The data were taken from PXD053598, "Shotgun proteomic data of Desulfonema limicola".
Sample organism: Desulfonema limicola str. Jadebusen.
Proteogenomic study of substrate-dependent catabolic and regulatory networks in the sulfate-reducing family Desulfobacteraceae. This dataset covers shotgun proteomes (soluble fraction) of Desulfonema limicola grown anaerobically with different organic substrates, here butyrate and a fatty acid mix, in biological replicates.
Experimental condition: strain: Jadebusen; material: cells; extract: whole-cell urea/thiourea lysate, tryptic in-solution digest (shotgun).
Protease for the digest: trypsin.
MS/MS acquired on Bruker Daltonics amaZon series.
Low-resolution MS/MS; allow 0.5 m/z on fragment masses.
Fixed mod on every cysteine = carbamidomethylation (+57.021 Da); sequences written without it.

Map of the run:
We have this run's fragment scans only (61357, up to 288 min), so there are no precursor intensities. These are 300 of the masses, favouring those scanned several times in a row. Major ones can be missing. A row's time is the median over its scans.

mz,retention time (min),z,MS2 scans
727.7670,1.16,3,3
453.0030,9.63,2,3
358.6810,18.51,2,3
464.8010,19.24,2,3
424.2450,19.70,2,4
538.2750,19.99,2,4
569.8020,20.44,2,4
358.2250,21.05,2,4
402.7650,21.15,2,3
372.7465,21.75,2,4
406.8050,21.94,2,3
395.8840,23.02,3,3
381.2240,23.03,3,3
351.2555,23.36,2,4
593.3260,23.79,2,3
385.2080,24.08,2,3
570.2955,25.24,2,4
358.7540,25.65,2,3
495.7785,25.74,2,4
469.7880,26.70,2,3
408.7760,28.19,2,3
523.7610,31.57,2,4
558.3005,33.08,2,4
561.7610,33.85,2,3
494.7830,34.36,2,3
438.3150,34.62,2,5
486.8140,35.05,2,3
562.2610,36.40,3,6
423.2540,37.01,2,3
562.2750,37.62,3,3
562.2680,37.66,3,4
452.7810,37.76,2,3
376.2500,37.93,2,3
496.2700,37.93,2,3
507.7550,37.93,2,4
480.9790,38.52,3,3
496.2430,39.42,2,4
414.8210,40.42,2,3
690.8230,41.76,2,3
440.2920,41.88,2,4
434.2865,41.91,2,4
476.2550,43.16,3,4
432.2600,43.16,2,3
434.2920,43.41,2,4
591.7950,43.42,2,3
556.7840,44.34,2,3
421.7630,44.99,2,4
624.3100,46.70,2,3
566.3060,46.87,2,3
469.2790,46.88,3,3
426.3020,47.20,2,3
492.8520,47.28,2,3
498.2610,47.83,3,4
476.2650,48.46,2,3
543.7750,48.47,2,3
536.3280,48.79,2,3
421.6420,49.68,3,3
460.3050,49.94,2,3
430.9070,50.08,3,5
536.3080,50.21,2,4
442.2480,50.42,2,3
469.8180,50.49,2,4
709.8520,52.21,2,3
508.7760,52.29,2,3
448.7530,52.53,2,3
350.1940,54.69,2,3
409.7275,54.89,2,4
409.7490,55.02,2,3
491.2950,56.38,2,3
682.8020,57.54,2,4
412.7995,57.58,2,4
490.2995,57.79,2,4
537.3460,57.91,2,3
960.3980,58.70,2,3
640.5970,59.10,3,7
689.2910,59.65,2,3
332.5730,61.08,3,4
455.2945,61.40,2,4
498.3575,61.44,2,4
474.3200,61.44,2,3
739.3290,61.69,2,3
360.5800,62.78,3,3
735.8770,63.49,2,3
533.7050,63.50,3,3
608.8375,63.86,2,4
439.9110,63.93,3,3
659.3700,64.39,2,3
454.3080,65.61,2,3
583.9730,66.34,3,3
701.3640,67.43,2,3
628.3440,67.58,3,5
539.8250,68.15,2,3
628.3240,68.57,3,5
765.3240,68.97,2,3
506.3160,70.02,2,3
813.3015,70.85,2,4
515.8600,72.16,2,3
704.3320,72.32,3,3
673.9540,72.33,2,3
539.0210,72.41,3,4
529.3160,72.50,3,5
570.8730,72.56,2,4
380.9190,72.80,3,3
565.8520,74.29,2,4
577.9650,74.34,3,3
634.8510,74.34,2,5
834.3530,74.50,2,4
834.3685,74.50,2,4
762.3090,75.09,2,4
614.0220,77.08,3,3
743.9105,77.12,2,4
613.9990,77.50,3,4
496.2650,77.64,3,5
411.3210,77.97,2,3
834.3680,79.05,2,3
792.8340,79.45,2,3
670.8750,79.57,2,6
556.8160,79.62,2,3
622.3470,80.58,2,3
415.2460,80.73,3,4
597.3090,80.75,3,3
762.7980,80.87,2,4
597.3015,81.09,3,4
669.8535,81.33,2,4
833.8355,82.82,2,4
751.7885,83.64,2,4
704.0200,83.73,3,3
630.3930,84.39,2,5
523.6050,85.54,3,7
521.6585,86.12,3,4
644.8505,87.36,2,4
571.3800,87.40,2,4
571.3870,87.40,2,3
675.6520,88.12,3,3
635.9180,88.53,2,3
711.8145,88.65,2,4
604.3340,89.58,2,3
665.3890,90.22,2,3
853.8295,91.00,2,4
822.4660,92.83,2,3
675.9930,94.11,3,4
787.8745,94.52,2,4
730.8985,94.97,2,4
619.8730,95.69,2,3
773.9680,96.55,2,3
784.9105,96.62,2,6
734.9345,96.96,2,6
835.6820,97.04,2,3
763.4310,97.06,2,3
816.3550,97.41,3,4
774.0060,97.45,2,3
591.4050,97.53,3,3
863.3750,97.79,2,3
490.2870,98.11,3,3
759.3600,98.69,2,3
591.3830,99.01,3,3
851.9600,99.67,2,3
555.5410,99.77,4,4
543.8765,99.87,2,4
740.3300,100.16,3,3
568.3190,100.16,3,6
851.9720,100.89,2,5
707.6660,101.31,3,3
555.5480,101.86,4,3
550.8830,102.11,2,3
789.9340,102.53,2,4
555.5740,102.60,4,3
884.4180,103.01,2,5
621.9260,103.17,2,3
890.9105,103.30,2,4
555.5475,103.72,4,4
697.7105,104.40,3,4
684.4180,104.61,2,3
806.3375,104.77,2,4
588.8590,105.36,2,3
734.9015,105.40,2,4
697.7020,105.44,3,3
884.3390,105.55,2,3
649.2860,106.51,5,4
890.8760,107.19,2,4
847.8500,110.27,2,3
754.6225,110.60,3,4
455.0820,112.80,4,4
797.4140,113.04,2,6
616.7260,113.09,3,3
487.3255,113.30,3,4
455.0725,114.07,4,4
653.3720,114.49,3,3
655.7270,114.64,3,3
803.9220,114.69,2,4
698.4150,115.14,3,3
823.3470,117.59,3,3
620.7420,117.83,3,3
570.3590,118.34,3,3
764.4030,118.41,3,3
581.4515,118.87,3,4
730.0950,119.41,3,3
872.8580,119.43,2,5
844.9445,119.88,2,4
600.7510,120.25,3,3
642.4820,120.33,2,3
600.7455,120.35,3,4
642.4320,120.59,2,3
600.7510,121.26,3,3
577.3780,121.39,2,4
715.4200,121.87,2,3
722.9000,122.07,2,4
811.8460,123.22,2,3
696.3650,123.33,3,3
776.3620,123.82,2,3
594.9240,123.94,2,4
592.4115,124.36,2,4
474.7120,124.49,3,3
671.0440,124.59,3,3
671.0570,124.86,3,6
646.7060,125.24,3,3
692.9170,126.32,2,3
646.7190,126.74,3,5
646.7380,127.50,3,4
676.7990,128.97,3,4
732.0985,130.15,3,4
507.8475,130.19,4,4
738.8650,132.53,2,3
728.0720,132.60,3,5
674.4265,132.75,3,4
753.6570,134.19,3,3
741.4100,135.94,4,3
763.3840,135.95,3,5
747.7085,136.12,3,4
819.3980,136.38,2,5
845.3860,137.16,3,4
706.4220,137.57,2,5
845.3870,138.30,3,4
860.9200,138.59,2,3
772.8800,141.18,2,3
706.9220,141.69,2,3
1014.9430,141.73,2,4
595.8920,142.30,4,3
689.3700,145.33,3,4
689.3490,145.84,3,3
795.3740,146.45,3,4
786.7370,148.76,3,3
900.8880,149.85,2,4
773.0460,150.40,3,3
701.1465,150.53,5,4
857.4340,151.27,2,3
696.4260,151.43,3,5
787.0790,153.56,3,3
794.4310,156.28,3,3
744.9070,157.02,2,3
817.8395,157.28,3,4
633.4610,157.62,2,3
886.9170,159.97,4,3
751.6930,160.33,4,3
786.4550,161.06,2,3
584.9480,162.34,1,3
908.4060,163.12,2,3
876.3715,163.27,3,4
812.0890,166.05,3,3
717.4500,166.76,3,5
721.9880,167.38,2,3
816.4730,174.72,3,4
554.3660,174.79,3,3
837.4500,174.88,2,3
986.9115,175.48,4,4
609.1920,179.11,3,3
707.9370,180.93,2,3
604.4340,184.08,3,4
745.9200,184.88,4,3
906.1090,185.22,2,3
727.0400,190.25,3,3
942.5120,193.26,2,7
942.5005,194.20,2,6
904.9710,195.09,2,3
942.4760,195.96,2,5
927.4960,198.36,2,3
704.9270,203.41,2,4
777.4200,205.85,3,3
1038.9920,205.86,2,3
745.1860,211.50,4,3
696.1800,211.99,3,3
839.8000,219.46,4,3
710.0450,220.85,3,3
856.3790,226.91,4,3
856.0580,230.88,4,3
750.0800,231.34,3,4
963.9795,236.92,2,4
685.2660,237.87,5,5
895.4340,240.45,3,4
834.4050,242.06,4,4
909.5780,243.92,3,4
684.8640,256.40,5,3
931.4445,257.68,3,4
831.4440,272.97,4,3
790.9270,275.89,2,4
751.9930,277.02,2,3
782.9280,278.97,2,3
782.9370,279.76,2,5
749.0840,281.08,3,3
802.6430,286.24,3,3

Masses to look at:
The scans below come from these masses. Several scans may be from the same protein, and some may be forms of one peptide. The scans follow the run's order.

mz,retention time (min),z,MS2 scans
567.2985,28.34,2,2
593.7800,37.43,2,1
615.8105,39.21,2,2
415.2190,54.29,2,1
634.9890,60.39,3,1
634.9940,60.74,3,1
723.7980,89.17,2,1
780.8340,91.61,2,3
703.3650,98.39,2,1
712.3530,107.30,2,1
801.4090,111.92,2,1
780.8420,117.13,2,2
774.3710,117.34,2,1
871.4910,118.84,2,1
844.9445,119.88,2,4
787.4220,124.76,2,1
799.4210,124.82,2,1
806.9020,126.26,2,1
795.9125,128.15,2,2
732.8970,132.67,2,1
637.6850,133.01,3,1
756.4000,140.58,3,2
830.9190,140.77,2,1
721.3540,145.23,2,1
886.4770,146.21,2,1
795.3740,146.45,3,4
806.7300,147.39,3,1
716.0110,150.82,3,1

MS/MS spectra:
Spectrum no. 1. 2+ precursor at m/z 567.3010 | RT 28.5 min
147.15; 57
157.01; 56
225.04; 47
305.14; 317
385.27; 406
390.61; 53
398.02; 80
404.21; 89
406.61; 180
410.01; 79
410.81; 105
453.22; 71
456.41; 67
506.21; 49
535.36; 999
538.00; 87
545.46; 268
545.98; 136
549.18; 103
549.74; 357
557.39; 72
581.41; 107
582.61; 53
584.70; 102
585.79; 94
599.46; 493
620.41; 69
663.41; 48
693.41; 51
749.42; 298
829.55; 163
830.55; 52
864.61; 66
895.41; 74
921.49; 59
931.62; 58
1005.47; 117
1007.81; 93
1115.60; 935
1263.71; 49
Ion assignments: 147.15: y1 +K, 305.14: y3 +TG, 535.36: y5 +TE, 749.42: y7 +VD, 864.61: y8 +D, 385.27: b3 +RID, 599.46: b5 +VD, 829.55: b7 +TE, 581.41: b5-H2O, 456.41: a4, 830.55: b7 isotope
Possible peptides: {"RIDVDTETGK": 0.99}
Source protein: Formate--tetrahydrofolate ligase (fhs, A0A975GHH4)

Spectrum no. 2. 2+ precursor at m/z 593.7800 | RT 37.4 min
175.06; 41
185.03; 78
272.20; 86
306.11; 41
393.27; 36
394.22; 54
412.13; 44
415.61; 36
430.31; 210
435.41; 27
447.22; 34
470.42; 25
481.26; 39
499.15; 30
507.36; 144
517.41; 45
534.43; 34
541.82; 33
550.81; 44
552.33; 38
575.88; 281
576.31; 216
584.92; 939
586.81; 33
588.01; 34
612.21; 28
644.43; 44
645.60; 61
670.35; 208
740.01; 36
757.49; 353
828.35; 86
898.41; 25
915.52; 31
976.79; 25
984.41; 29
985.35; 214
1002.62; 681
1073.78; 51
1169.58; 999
Ion assignments: 175.06: y1 +R, 306.11: y2 +M, 393.27: y3 +S, 507.36: y4 +N, 670.35: y5 +Y, 757.49: y6 +S, 828.35: y7 +A, 915.52: y8 +S, 1002.62: y9 +S, 185.03: b2 +IA, 272.20: b3 +S, 430.31: b5 +SA, 517.41: b6 +S, 898.41: y8-NH3, 985.35: y9-NH3, 412.13: b5-H2O, 584.92: prec-H2O²⁺
Possible peptides: {"IASSASYNSMR": 0.99}
Source protein: Amino acid-binding ACT domain-containing protein (dnl_11690, A0A975B518)

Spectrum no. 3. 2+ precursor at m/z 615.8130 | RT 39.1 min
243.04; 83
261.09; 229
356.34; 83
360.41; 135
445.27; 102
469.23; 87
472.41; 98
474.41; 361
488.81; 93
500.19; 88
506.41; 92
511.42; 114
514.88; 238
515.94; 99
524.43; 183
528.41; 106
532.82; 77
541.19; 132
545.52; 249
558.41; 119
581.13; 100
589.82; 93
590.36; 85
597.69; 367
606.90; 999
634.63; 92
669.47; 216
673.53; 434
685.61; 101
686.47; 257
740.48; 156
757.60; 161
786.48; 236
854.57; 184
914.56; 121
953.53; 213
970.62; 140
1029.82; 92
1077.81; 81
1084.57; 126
Ion assignments: 261.09: y2 +NK, 360.41: y3 +V, 474.41: y4 +N, 545.52: y5 +A, 673.53: y6 +Q, 786.48: y7 +L, 914.56: y8 +Q, 514.88: y9²⁺ +N, 445.27: b4, 558.41: b5 +L, 686.47: b6 +Q, 757.60: b7 +A, 970.62: b9 +NV, 1084.57: b10 +N, 528.41: y5-NH3, 669.47: b6-NH3, 740.48: b7-NH3, 854.57: b8-NH3, 953.53: b9-NH3, 606.90: prec-H2O²⁺
Possible peptides: {"MANQLQANVNK": 0.99}
Source protein: PspA/IM30 family protein (dnl_25360, A0A975B7Z3)

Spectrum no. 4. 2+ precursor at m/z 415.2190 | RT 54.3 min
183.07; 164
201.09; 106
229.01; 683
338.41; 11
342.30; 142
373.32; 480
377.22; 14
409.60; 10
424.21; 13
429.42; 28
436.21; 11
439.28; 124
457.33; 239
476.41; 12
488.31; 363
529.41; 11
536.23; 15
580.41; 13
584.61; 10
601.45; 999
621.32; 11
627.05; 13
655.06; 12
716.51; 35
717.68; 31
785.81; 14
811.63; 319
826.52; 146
Ion assignments: 373.32: y3 +PTR, 488.31: y4 +D, 601.45: y5 +I, 716.51: y6 +D, 342.30: b3 +LDI, 457.33: b4 +D, 439.28: b4-H2O, 201.09: a2, 429.42: a4
Possible peptides: {"LDIDPTR": 0.99}
Source protein: Formate--tetrahydrofolate ligase (fhs, A0A975GHH4)

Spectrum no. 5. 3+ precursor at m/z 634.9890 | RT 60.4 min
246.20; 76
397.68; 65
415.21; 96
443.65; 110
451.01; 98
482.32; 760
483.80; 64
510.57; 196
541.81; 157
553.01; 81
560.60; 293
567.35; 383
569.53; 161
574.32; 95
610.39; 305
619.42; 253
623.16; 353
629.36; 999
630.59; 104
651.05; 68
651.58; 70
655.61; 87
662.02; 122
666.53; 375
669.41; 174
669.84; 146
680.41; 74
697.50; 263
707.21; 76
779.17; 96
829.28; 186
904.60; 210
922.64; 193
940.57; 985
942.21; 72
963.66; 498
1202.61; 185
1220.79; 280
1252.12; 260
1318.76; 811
Ion assignments: 246.20: y2 +AR, 567.35: y5 +GYT, 666.53: y6 +V, 963.66: y9 +PTV, 482.32: y9²⁺, 940.57: b10, 619.42: b13²⁺ +PTV, 697.50: b15²⁺ +VG, 779.17: b16²⁺ +Y, 829.28: b17²⁺ +T, 397.68: b9-H2O²⁺, 922.64: b10-H2O, 610.39: b13-H2O²⁺, 1318.76: b14-H2O, 510.57: y4 or b11-H2O²⁺, 629.36: prec-H2O³⁺
Possible peptides: {"IHASSGTTGQPTVVGYTAR": 0.99}
Source protein: Phenylacetate-coenzyme A ligase (dnl_27470, A0A975GGN4)

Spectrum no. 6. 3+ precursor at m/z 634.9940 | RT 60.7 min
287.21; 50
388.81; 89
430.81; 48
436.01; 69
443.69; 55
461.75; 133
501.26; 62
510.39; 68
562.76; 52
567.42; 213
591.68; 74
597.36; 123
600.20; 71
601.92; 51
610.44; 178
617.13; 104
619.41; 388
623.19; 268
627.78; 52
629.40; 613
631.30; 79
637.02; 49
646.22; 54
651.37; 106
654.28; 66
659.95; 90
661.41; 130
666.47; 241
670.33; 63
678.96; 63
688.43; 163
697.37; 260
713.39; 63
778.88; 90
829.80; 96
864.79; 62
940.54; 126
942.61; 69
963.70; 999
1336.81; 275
The same precursor as scan 5 and at about the same time. The peaks in common include scan 5's b10, b13²⁺, b15²⁺, b16²⁺, y5, y6 and y9.
Ion assignments: 510.39: y4, 567.42: y5 +G, 666.47: y6 +V, 963.70: y9 +PTV, 597.36: y18³⁺, 654.28: b7, 940.54: b10 +TGQ, 619.41: b13²⁺ +PTV, 1336.81: b14 +V, 697.37: b15²⁺ +G, 778.88: b16²⁺ +Y, 829.80: b17²⁺ +T, 461.75: b10-H2O²⁺, 610.44: b13-H2O²⁺, 659.95: b14-H2O²⁺, 688.43: b15-H2O²⁺, 629.40: prec-H2O³⁺
Possible peptides: {"IHASSGTTGQPTVVGYTAR": 0.90}
Source protein: Phenylacetate-coenzyme A ligase (dnl_27470, A0A975GGN4)

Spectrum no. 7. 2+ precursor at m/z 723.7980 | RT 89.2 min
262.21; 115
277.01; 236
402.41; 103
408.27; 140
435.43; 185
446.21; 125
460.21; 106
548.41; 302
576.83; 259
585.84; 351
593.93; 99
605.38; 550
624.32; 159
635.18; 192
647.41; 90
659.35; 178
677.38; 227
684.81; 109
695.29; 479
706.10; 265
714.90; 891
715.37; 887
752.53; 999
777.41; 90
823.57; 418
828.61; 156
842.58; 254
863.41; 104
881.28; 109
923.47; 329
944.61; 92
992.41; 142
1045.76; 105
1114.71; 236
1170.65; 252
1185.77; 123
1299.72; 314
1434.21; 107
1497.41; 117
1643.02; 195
Ion assignments: 262.21: y2 +DK, 548.41: y5 +SQA, 605.38: y6 +G, 752.53: y7 +F, 823.57: y8 +A, 1170.65: y11 +MDT, 585.84: y11²⁺, 1299.72: y12 +E, 408.27: b3 +FEM, 624.32: b5 +DT, 695.29: b6 +A, 842.58: b7 +F, 1114.71: b10 +GSQ, 1185.77: b11 +A, 677.38: b6-H2O, 714.90: prec-H2O²⁺
Possible peptides: {"FEMDTAFGSQADK": 0.99}
Source protein: Alginate export domain-containing protein (dnl_54760, A0A975GJJ1)

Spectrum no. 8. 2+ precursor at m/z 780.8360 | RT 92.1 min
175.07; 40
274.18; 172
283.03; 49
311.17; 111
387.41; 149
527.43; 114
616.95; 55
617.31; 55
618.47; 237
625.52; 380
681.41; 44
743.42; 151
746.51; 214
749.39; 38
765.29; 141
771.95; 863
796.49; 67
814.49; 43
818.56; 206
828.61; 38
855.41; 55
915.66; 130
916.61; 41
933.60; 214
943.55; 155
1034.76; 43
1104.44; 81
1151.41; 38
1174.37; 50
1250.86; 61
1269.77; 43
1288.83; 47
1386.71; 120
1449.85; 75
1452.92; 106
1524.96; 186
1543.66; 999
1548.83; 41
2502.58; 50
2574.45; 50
Ion assignments: 175.07: y1 +R, 274.18: y2 +V, 387.41: y3 +I, 618.47: y5 +CA, 818.56: y7 +AE, 933.60: y8 +D, 1034.76: y9 +T, 1250.86: y11 +TD, 625.52: y11²⁺, 311.17: b2 +FY, 527.43: b4 +TD, 743.42: b6 +TD, 814.49: b7 +A, 943.55: b8 +E, 1174.37: b10 +CA, 1386.71: b12 +IV, 915.66: y8-H2O, 616.95: y11-H2O²⁺, 796.49: b7-H2O, 1269.77: b11-H2O, 771.95: prec-H2O²⁺
Possible peptides: {"FYTDTDAECAIVR": 0.99}
Source protein: Formate--tetrahydrofolate ligase (fhs, A0A975GHH4)

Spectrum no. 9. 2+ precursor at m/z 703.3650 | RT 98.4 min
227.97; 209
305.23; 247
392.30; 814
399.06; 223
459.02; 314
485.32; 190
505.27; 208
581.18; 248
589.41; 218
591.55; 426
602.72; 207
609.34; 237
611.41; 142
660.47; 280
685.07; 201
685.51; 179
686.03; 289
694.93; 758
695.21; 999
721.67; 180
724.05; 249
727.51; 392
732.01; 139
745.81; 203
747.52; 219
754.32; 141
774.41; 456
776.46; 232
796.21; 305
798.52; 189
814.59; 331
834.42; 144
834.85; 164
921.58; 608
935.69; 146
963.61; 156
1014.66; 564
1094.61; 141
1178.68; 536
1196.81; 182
Ion assignments: 305.23: y3 +ASK, 392.30: y4 +S, 505.27: y5 +L, 834.42: y8 +IES, 921.58: y9 +S, 1178.68: y12 +SAV, 485.32: b5, 685.51: b7 +SI, 814.59: b8 +E, 1014.66: b10 +SL
Possible peptides: {"NLSAVSIESLSASK": 0.99}
Source protein: Iron-sulfur cluster carrier protein (dnl_45020, A0A975BBB8)

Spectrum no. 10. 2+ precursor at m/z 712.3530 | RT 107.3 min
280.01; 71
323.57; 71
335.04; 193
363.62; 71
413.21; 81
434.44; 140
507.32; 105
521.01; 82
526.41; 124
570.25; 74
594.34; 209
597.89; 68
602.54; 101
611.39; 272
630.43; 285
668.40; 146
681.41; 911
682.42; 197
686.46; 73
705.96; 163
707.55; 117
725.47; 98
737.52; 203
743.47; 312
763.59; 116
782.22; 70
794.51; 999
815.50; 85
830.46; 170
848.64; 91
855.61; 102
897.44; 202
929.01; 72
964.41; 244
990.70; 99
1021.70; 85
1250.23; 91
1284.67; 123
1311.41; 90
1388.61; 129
Ion assignments: 335.04: y2 +CR, 434.44: y3 +V, 594.34: y4 +C, 681.41: y5 +S, 794.51: y6 +I, 964.41: y8 +GI, 1021.70: y9 +G, 611.39: y11²⁺ +SL, 630.43: b7, 743.47: b8 +I, 830.46: b9 +S, 990.70: b10 +C, 725.47: b8-H2O, 602.54: y11-H2O²⁺ or a7, 682.42: y5 isotope
Possible peptides: {"SDSLGGIISCVCR": 0.99}
Source protein: Chorismate synthase (aroC, A0A975BA47)

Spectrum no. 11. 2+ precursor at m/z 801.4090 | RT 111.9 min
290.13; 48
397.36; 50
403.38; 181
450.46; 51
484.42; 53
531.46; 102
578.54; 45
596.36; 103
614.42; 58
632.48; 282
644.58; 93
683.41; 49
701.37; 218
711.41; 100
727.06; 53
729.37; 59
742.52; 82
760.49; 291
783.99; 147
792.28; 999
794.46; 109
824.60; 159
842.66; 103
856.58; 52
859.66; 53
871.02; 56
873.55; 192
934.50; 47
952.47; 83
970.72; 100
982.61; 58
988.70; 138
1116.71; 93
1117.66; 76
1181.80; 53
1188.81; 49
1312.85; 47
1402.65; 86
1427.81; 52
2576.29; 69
Ion assignments: 290.13: y2 +DR, 403.38: y3 +L, 531.46: y4 +Q, 632.48: y5 +T, 760.49: y6 +Q, 873.55: y7 +I, 988.70: y8 +D, 1116.71: y9 +Q, 729.37: b7, 842.66: b8 +I, 970.72: b9 +Q, 1312.85: b12 +TQL, 1427.81: b13 +D, 742.52: y6-H2O, 856.58: y7-NH3, 397.36: b4-H2O, 596.36: b6-H2O, 711.41: b7-H2O, 824.60: b8-H2O, 952.47: b9-H2O, 1181.80: b11-H2O, 701.37: y12²⁺ or a7, 792.28: prec-H2O²⁺, 1117.66: y9 isotope
Possible peptides: {"LSLTAQDIQTQLDR": 0.99}
Source protein: Chorismate synthase (aroC, A0A975BA47)

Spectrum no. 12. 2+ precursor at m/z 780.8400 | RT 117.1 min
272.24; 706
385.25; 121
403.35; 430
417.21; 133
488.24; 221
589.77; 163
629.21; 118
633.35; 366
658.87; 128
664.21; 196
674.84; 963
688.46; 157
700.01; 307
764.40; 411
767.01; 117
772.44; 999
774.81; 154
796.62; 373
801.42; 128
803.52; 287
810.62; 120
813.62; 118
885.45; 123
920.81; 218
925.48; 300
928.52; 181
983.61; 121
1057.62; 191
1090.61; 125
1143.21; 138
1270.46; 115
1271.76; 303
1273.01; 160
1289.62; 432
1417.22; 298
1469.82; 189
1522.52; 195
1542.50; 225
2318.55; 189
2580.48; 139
Ion assignments: 272.24: y2 +PR, 403.35: y3 +M, 633.35: y5 +ET, 796.62: y6 +Y, 925.48: y7 +E, 658.87: y10²⁺ +YDI, 928.52: b7, 1057.62: b8 +E, 1289.62: b10 +TM, 385.25: y3-H2O, 1271.76: b10-H2O
Possible peptides: {"MIYDIEYETMPR": 0.99}
Source protein: Phenylacetate-coenzyme A ligase (dnl_27470, A0A975GGN4)

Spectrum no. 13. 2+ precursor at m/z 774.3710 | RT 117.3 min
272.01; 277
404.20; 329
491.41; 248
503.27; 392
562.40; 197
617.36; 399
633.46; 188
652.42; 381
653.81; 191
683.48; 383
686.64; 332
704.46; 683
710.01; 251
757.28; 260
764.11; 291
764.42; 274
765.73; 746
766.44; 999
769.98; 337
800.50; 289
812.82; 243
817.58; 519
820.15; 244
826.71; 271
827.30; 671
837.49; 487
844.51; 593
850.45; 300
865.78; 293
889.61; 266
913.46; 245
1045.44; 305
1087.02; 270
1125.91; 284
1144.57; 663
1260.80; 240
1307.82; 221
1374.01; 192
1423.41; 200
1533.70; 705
Ion assignments: 404.20: y3 +DNR, 617.36: y5 +NV, 704.46: y6 +S, 817.58: y7 +I, 710.01: y12²⁺, 844.51: b7, 1144.57: b10 +SNV, 800.50: y7-NH3, 913.46: b8-H2O, 503.27: y4 or b4, 1045.44: y9 or b9, 765.73: prec-H2O²⁺
Possible peptides: {"ELMEEVISNVDNR": 0.99}
Source protein: Type IV secretion system protein, VipA-like (dnl_35290, A0A975B981)

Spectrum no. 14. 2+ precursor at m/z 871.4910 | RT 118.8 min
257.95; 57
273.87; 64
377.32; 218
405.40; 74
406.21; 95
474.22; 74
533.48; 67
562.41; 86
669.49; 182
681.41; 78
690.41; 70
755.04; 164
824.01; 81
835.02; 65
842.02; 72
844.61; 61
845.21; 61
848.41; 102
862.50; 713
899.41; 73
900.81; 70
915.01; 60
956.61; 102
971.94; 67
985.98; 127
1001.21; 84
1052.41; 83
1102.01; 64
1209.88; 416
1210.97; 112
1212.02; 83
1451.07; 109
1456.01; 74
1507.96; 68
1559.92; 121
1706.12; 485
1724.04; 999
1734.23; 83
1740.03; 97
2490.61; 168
Ion assignments: 690.41: y6, 1209.88: y11, 669.49: y12²⁺ +K, 1451.07: y13 +L, 1507.96: y14 +G, 405.40: b4, 533.48: b5 +K, 848.41: b8-H2O, 377.32: a4, 862.50: prec-H2O²⁺, 1210.97: y11 isotope
Possible peptides: {"FSGLKPHVSVLTSTIR": 0.90}
Source protein: Formate--tetrahydrofolate ligase (fhs, A0A975GHH4)

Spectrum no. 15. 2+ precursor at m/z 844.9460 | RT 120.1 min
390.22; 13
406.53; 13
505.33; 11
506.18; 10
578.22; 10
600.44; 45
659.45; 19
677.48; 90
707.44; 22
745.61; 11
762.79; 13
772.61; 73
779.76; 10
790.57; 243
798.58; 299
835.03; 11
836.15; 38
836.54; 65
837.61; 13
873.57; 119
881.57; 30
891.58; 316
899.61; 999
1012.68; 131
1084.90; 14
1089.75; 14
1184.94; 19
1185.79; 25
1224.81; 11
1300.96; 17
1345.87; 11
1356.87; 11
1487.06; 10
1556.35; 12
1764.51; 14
Ion assignments: 600.44: y6, 798.58: y8 +PT, 899.61: y9 +T, 1012.68: y10 +I, 677.48: b6, 790.57: b7 +I, 891.58: b8 +T, 1089.75: b10 +PT, 1356.87: b13 +PLG, 881.57: y9-H2O, 659.45: b6-H2O, 772.61: b7-H2O, 873.57: b8-H2O, 836.15: prec-H2O²⁺
Possible peptides: {"YIEVTAITPTPLGEGK": 0.99}
Source protein: Formate--tetrahydrofolate ligase (fhs, A0A975GHH4)

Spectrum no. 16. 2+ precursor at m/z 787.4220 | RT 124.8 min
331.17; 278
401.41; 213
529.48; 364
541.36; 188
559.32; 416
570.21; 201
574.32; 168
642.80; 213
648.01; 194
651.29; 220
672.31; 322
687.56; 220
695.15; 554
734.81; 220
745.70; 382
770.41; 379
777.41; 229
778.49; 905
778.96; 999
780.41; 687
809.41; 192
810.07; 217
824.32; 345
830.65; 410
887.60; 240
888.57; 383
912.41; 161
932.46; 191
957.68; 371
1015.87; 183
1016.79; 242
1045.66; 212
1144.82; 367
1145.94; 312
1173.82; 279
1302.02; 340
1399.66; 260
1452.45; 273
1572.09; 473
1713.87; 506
Ion assignments: 401.41: y3 +IIR, 529.48: y4 +Q, 830.65: y7 +GML, 887.60: y8 +G, 1015.87: y9 +Q, 1144.82: y10 +E, 651.29: y12²⁺ +GV, 331.17: b3 +CIG, 559.32: b5 +VE, 687.56: b6 +Q, 932.46: b9 +GGM, 1045.66: b10 +L, 1173.82: b11 +Q, 1399.66: b13 +II, 541.36: b5-H2O, 778.49: prec-H2O²⁺, 1145.94: y10 isotope
Possible peptides: {"CIGVEQGGMLQIIR": 0.99}
Source protein: Large ribosomal subunit protein bL25 (rplY, A0A975GFX0)

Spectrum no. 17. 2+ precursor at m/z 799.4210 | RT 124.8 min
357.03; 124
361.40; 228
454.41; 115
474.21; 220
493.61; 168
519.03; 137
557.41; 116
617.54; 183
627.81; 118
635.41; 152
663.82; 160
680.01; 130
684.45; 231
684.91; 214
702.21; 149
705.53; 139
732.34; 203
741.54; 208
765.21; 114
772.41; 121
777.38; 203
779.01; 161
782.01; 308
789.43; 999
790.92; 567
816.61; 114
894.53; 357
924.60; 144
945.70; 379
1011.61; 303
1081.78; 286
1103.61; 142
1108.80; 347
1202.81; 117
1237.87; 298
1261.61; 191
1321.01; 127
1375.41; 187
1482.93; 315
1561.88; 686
Ion assignments: 361.40: y3 +TLK, 816.61: y7, 945.70: y8 +E, 1108.80: y9 +Y, 705.53: y12²⁺ +IST, 1011.61: b9, 1237.87: b11 +LI, 684.45: y6-H2O, 635.41: b6-H2O
Possible peptides: {"STISTYENDLITLK": 0.99}
Source protein: PspA/IM30 family protein (dnl_25360, A0A975B7Z3)

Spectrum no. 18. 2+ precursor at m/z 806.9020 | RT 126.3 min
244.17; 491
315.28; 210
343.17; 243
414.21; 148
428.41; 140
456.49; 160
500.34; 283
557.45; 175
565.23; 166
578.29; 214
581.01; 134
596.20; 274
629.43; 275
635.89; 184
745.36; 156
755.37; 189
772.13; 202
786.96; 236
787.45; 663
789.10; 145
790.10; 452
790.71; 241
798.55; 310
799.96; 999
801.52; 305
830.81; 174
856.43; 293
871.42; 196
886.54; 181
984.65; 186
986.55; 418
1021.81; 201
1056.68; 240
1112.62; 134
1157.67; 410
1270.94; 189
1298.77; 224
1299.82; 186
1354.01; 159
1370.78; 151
Ion assignments: 500.34: y5, 629.43: y6 +E, 1056.68: y10, 1157.67: y11 +T, 1270.94: y12 +I, 635.89: y12²⁺, 343.17: b3 +WGV, 456.49: b4 +I, 557.45: b5 +T, 871.42: b8 +AQD, 984.65: b9 +L, 1298.77: b12 +ENA, 428.41: a4, 244.17: y2 or b2, 315.28: y3 or a3, 1299.82: b12 isotope
Possible peptides: {"WGVITAQDLENAAPK": 0.99}
Source protein: Kynurenine formamidase (dnl_23930, A0A975B777)

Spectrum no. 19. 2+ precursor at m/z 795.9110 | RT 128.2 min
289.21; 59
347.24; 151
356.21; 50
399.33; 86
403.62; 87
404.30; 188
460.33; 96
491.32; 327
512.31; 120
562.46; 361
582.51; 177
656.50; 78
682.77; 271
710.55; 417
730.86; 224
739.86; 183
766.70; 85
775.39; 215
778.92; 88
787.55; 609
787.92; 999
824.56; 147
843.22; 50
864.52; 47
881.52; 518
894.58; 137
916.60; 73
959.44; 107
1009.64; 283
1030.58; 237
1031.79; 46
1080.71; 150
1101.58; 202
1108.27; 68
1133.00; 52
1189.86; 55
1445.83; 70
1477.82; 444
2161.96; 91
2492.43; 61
Ion assignments: 347.24: y3 +GDR, 460.33: y4 +L, 824.56: y7 +NSY, 881.52: y8 +G, 1009.64: y9 +Q, 682.77: y12²⁺ +ELI, 1477.82: y13 +L, 739.86: y13²⁺, 356.21: b3 +LLE, 582.51: b5 +LI, 710.55: b6 +Q
Possible peptides: {"LLELIQGNSYLGDR": 0.99}
Source protein: Cyclic nucleotide-binding domain-containing protein (dnl_18380, A0A975B6D1)

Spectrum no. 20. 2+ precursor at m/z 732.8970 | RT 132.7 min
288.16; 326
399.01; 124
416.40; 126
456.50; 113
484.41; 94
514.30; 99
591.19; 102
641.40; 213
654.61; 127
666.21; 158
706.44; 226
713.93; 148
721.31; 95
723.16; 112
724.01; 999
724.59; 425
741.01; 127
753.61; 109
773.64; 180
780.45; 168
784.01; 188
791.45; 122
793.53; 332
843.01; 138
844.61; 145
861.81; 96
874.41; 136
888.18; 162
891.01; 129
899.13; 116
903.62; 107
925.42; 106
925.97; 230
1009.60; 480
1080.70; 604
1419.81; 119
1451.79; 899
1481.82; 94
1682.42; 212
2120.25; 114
Ion assignments: 288.16: y2 +LR, 591.19: y5 +FGV, 706.44: y6 +D, 793.53: y7 +S, 1009.60: y9 +DT, 1080.70: y10 +A, 456.50: b5, 874.41: b9, 654.61: b7-H2O, 724.01: prec-H2O²⁺
Possible peptides: {"ALSLADTSDFGVLR": 0.90}
Source protein: Amino acid-binding ACT domain-containing protein (dnl_27480, A0A975GGN6)

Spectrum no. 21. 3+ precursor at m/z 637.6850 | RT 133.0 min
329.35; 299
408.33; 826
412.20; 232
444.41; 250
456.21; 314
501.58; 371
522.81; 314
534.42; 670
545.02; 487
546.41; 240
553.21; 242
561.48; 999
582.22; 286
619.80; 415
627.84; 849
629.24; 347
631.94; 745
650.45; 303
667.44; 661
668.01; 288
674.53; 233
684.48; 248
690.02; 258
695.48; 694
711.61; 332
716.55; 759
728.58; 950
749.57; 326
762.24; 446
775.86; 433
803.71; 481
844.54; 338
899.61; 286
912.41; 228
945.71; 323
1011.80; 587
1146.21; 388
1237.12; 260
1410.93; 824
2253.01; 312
Ion assignments: nothing assigned
Possible peptides: no reliable match

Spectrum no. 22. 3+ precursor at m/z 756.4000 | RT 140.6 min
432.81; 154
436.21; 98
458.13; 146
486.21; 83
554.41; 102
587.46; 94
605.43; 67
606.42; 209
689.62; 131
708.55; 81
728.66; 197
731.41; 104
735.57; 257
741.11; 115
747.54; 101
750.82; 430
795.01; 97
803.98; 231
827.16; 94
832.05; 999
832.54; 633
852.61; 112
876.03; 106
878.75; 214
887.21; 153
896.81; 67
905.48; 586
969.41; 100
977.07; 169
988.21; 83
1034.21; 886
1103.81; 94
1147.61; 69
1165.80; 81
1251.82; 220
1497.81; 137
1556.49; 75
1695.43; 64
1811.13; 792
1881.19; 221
Ion assignments: 432.81: y7²⁺, 554.41: y10²⁺ +AGD, 1251.82: y12 +SG, 832.05: y16²⁺, 905.48: y17²⁺ +F, 1881.19: y18 +A, 1034.21: y20²⁺ +DA, 605.43: b6, 1103.81: b11, 1147.61: y11-NH3, 587.46: b6-H2O, 750.82: prec-H2O³⁺
Possible peptides: {"SLDAAFGQIISGAGDKPYSITR": 0.90}
Source protein: Cupin 2 domain-containing protein (dnl_30040, A0A975B8E3)

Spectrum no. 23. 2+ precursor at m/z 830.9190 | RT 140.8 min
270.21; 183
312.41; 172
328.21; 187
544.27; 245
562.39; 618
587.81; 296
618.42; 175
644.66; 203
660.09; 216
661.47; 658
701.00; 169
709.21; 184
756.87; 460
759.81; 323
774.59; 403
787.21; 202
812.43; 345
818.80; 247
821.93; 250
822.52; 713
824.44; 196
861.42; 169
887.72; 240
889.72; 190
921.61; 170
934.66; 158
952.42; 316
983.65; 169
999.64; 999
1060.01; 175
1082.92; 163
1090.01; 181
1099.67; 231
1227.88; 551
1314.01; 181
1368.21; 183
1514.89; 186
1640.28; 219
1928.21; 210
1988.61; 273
Ion assignments: 562.39: y5, 661.47: y6 +V, 774.59: y7 +I, 1227.88: y11, 1099.67: b10, 1514.89: b14, 887.72: y8 or b8, 983.65: b9-NH3 or y9-H2O, 821.93: prec-H2O²⁺
Possible peptides: {"SSQMLLNLIVENGDK": 0.95}
Source protein: Large ribosomal subunit protein bL25 (rplY, A0A975GFX0)

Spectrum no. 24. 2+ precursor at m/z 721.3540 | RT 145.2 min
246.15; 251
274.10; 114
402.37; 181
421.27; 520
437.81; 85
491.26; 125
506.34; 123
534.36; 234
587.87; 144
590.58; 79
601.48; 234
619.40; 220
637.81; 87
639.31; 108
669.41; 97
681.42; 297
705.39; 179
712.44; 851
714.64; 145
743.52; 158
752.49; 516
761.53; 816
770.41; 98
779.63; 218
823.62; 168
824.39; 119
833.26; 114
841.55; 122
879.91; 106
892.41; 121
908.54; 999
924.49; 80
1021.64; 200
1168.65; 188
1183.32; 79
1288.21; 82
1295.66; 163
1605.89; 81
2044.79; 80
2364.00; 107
Ion assignments: 601.48: y5, 761.53: y6 +C, 908.54: y7 +F, 1021.64: y8 +I, 1168.65: y9 +F, 274.10: b2 +CL, 421.27: b3 +F, 534.36: b4 +I, 681.42: b5 +F, 841.55: b6 +C, 1295.66: b10, 743.52: y6-H2O, 246.15: a2, 506.34: a4, 712.44: prec-H2O²⁺
Possible peptides: {"CLFIFCPEDIK": 0.98}
Source protein: Amino acid-binding ACT domain-containing protein (dnl_11690, A0A975B518)

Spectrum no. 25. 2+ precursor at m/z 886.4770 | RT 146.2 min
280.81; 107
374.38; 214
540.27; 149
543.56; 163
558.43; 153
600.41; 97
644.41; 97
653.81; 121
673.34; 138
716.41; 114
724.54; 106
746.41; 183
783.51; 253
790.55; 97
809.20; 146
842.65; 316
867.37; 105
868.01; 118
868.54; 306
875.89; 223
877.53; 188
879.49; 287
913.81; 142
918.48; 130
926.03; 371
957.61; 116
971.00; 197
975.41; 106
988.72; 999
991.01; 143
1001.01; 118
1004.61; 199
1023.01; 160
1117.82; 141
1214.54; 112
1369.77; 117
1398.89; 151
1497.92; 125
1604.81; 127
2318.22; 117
Ion assignments: 374.38: y3 +VQK, 558.43: y5 +AI, 988.72: y9, 1117.82: y10 +E, 540.27: b5, 1214.54: b11, 1398.89: b13 +AI, 1497.92: b14 +V, 877.53: prec-H2O²⁺
Possible peptides: {"ILVVDDEPDFAAIVQK": 0.90}
Source protein: Two component system response regulator (dnl_31840, A0A975B8Z2)

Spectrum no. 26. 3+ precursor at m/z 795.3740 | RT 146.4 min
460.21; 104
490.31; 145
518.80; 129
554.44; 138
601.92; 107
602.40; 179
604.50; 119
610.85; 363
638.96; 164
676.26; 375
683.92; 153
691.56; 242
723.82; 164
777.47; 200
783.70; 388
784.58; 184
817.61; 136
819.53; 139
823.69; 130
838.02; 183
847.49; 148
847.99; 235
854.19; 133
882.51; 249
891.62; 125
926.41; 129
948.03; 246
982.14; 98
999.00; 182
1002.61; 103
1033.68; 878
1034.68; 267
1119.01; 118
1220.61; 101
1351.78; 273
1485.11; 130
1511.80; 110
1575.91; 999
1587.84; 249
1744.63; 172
Ion assignments: 490.31: y4, 604.50: y5 +N, 691.56: y6 +S, 1033.68: y10, 854.19: y17²⁺, 1119.01: y21²⁺, 554.44: b10²⁺, 1220.61: b11 +L, 610.85: b11²⁺, 1351.78: b12 +M, 676.26: b12²⁺, 847.49: b16²⁺, 948.03: b18²⁺ +SN, 1002.61: b9-H2O, 601.92: b11-H2O²⁺, 1034.68: y10 isotope
Possible peptides: {"FLCPCAGTISLMPGTSSNPAFR": 0.90}
Source protein: Formate--tetrahydrofolate ligase (fhs, A0A975GHH4)

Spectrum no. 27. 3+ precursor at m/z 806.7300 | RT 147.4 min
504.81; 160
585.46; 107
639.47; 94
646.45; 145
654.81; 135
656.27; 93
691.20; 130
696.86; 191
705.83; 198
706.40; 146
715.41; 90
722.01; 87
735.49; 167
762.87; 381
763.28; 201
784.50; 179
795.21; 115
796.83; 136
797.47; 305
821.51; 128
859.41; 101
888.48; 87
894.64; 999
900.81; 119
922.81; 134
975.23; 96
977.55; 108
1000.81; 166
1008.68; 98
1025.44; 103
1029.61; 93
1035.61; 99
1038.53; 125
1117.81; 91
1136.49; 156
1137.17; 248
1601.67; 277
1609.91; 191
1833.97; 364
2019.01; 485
Ion assignments: 585.46: y6, 797.47: y8 +IV, 894.64: y9 +P, 1008.68: y10 +N, 504.81: y10²⁺, 639.47: y13²⁺ +IGV, 656.27: b11²⁺, 705.83: b12²⁺ +V, 762.87: b13²⁺ +N, 1833.97: b16 +PIV, 2019.01: b18 +NA, 1038.53: b19²⁺ +G, 1136.49: b21²⁺ +PV, 696.86: b12-H2O²⁺, 1029.61: b19-H2O²⁺
Possible peptides: {"DRDDFDVDYIGVNPIVNAGPVK": 0.90}
Source protein: Alginate export domain-containing protein (dnl_54760, A0A975GJJ1)

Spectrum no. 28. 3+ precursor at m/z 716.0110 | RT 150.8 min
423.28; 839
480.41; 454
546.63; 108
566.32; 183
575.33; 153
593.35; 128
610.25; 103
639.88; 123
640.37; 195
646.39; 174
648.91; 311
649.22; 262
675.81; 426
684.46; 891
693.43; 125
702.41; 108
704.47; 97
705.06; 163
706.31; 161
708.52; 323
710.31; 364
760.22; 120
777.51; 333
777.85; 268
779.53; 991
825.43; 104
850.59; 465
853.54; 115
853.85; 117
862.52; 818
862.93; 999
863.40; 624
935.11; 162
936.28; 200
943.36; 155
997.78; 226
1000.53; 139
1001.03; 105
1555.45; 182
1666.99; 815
Ion assignments: 423.28: y3 +FEK, 480.41: y4 +G, 593.35: y5 +I, 708.52: y6 +D, 779.53: y7 +A, 850.59: y8 +A, 997.78: y9 +F, 943.36: y17²⁺, 648.91: b11²⁺, 684.46: b12²⁺ +A, 777.51: b14²⁺ +AD, 1666.99: b15 +I, 862.52: b16²⁺ +G, 936.28: b17²⁺ +F, 1000.53: b18²⁺ +E, 566.32: b10-H2O²⁺, 639.88: b11-H2O²⁺, 853.85: b16-H2O²⁺, 575.33: b10²⁺ or y5-H2O, 710.31: prec-H2O³⁺
Possible peptides: {"LFDYHVTESGFAADIGFEK": 0.99}
Source protein: Formate--tetrahydrofolate ligase (fhs, A0A975GHH4)

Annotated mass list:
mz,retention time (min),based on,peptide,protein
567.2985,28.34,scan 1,RIDVDTETGK,fhs
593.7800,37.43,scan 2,IASSASYNSMR,Amino acid-binding ACT domain-containing protein (A0A975B518)
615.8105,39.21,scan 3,MANQLQANVNK,PspA/IM30 family protein (A0A975B7Z3)
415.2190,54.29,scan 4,LDIDPTR,fhs
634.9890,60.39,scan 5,IHASSGTTGQPTVVGYTAR,Phenylacetate-coenzyme A ligase (A0A975GGN4)
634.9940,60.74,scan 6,IHASSGTTGQPTVVGYTAR,Phenylacetate-coenzyme A ligase (A0A975GGN4)
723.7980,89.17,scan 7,FEMDTAFGSQADK,Alginate export domain-containing protein (A0A975GJJ1)
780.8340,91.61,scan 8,FYTDTDAECAIVR,fhs
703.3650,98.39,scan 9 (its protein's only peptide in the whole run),NLSAVSIESLSASK,Iron-sulfur cluster carrier protein (A0A975BBB8) (rests on one peptide)
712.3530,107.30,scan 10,SDSLGGIISCVCR,aroC
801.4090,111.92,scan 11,LSLTAQDIQTQLDR,aroC
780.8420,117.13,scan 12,MIYDIEYETMPR,Phenylacetate-coenzyme A ligase (A0A975GGN4)
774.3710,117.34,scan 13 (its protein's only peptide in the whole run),ELMEEVISNVDNR,"Type IV secretion system protein, VipA-like (A0A975B981) (rests on one peptide)"
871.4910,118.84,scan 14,FSGLKPHVSVLTSTIR,fhs
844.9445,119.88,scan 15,YIEVTAITPTPLGEGK,fhs
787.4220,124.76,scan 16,CIGVEQGGMLQIIR,rplY
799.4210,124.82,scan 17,STISTYENDLITLK,PspA/IM30 family protein (A0A975B7Z3)
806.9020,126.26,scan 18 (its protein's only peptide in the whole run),WGVITAQDLENAAPK,Kynurenine formamidase (A0A975B777) (rests on one peptide)
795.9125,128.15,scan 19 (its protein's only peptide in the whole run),LLELIQGNSYLGDR,Cyclic nucleotide-binding domain-containing protein (A0A975B6D1) (rests on one peptide)
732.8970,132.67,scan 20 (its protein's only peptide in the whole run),ALSLADTSDFGVLR,Amino acid-binding ACT domain-containing protein (A0A975GGN6) (rests on one peptide)
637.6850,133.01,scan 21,unknown,-
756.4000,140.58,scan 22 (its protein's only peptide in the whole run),SLDAAFGQIISGAGDKPYSITR,Cupin 2 domain-containing protein (A0A975B8E3) (rests on one peptide)
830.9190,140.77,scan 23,SSQMLLNLIVENGDK,rplY
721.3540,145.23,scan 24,CLFIFCPEDIK,Amino acid-binding ACT domain-containing protein (A0A975B518)
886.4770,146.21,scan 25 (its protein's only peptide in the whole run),ILVVDDEPDFAAIVQK,Two component system response regulator (A0A975B8Z2) (rests on one peptide)
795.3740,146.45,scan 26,FLCPCAGTISLMPGTSSNPAFR,fhs
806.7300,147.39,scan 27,DRDDFDVDYIGVNPIVNAGPVK,Alginate export domain-containing protein (A0A975GJJ1)
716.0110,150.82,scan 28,LFDYHVTESGFAADIGFEK,fhs

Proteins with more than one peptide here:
- Scans 1, 4, 8, 14, 15, 26 and 28: 7 peptides of Formate--tetrahydrofolate ligase (fhs, A0A975GHH4). These scans cover residues 64-79, 176-182, 313-331, 339-354, 411-423 and 551-582 of its 587 residues.
- Scans 2 and 24: 2 peptides of Amino acid-binding ACT domain-containing protein (dnl_11690, A0A975B518). These scans cover residues 57-67 and 142-152 of its 160 residues.
- Scans 3 and 17: 2 peptides of PspA/IM30 family protein (dnl_25360, A0A975B7Z3). These scans cover residues 123-133 and 136-149 of its 234 residues.
- Scans 5, 6 and 12: 2 peptides of Phenylacetate-coenzyme A ligase (dnl_27470, A0A975GGN4). These scans cover residues 1-12 and 87-105 of its 433 residues.
- Scans 7 and 27: 2 peptides of Alginate export domain-containing protein (dnl_54760, A0A975GJJ1). These scans cover residues 78-90 and 169-190 of its 437 residues.
- Scans 10 and 11: 2 peptides of Chorismate synthase (aroC, A0A975BA47). These scans cover residues 33-46 and 204-216 of its 359 residues.
- Scans 16 and 23: 2 peptides of Large ribosomal subunit protein bL25 (rplY, A0A975GFX0). These scans cover residues 58-72 and 117-130 of its 210 residues.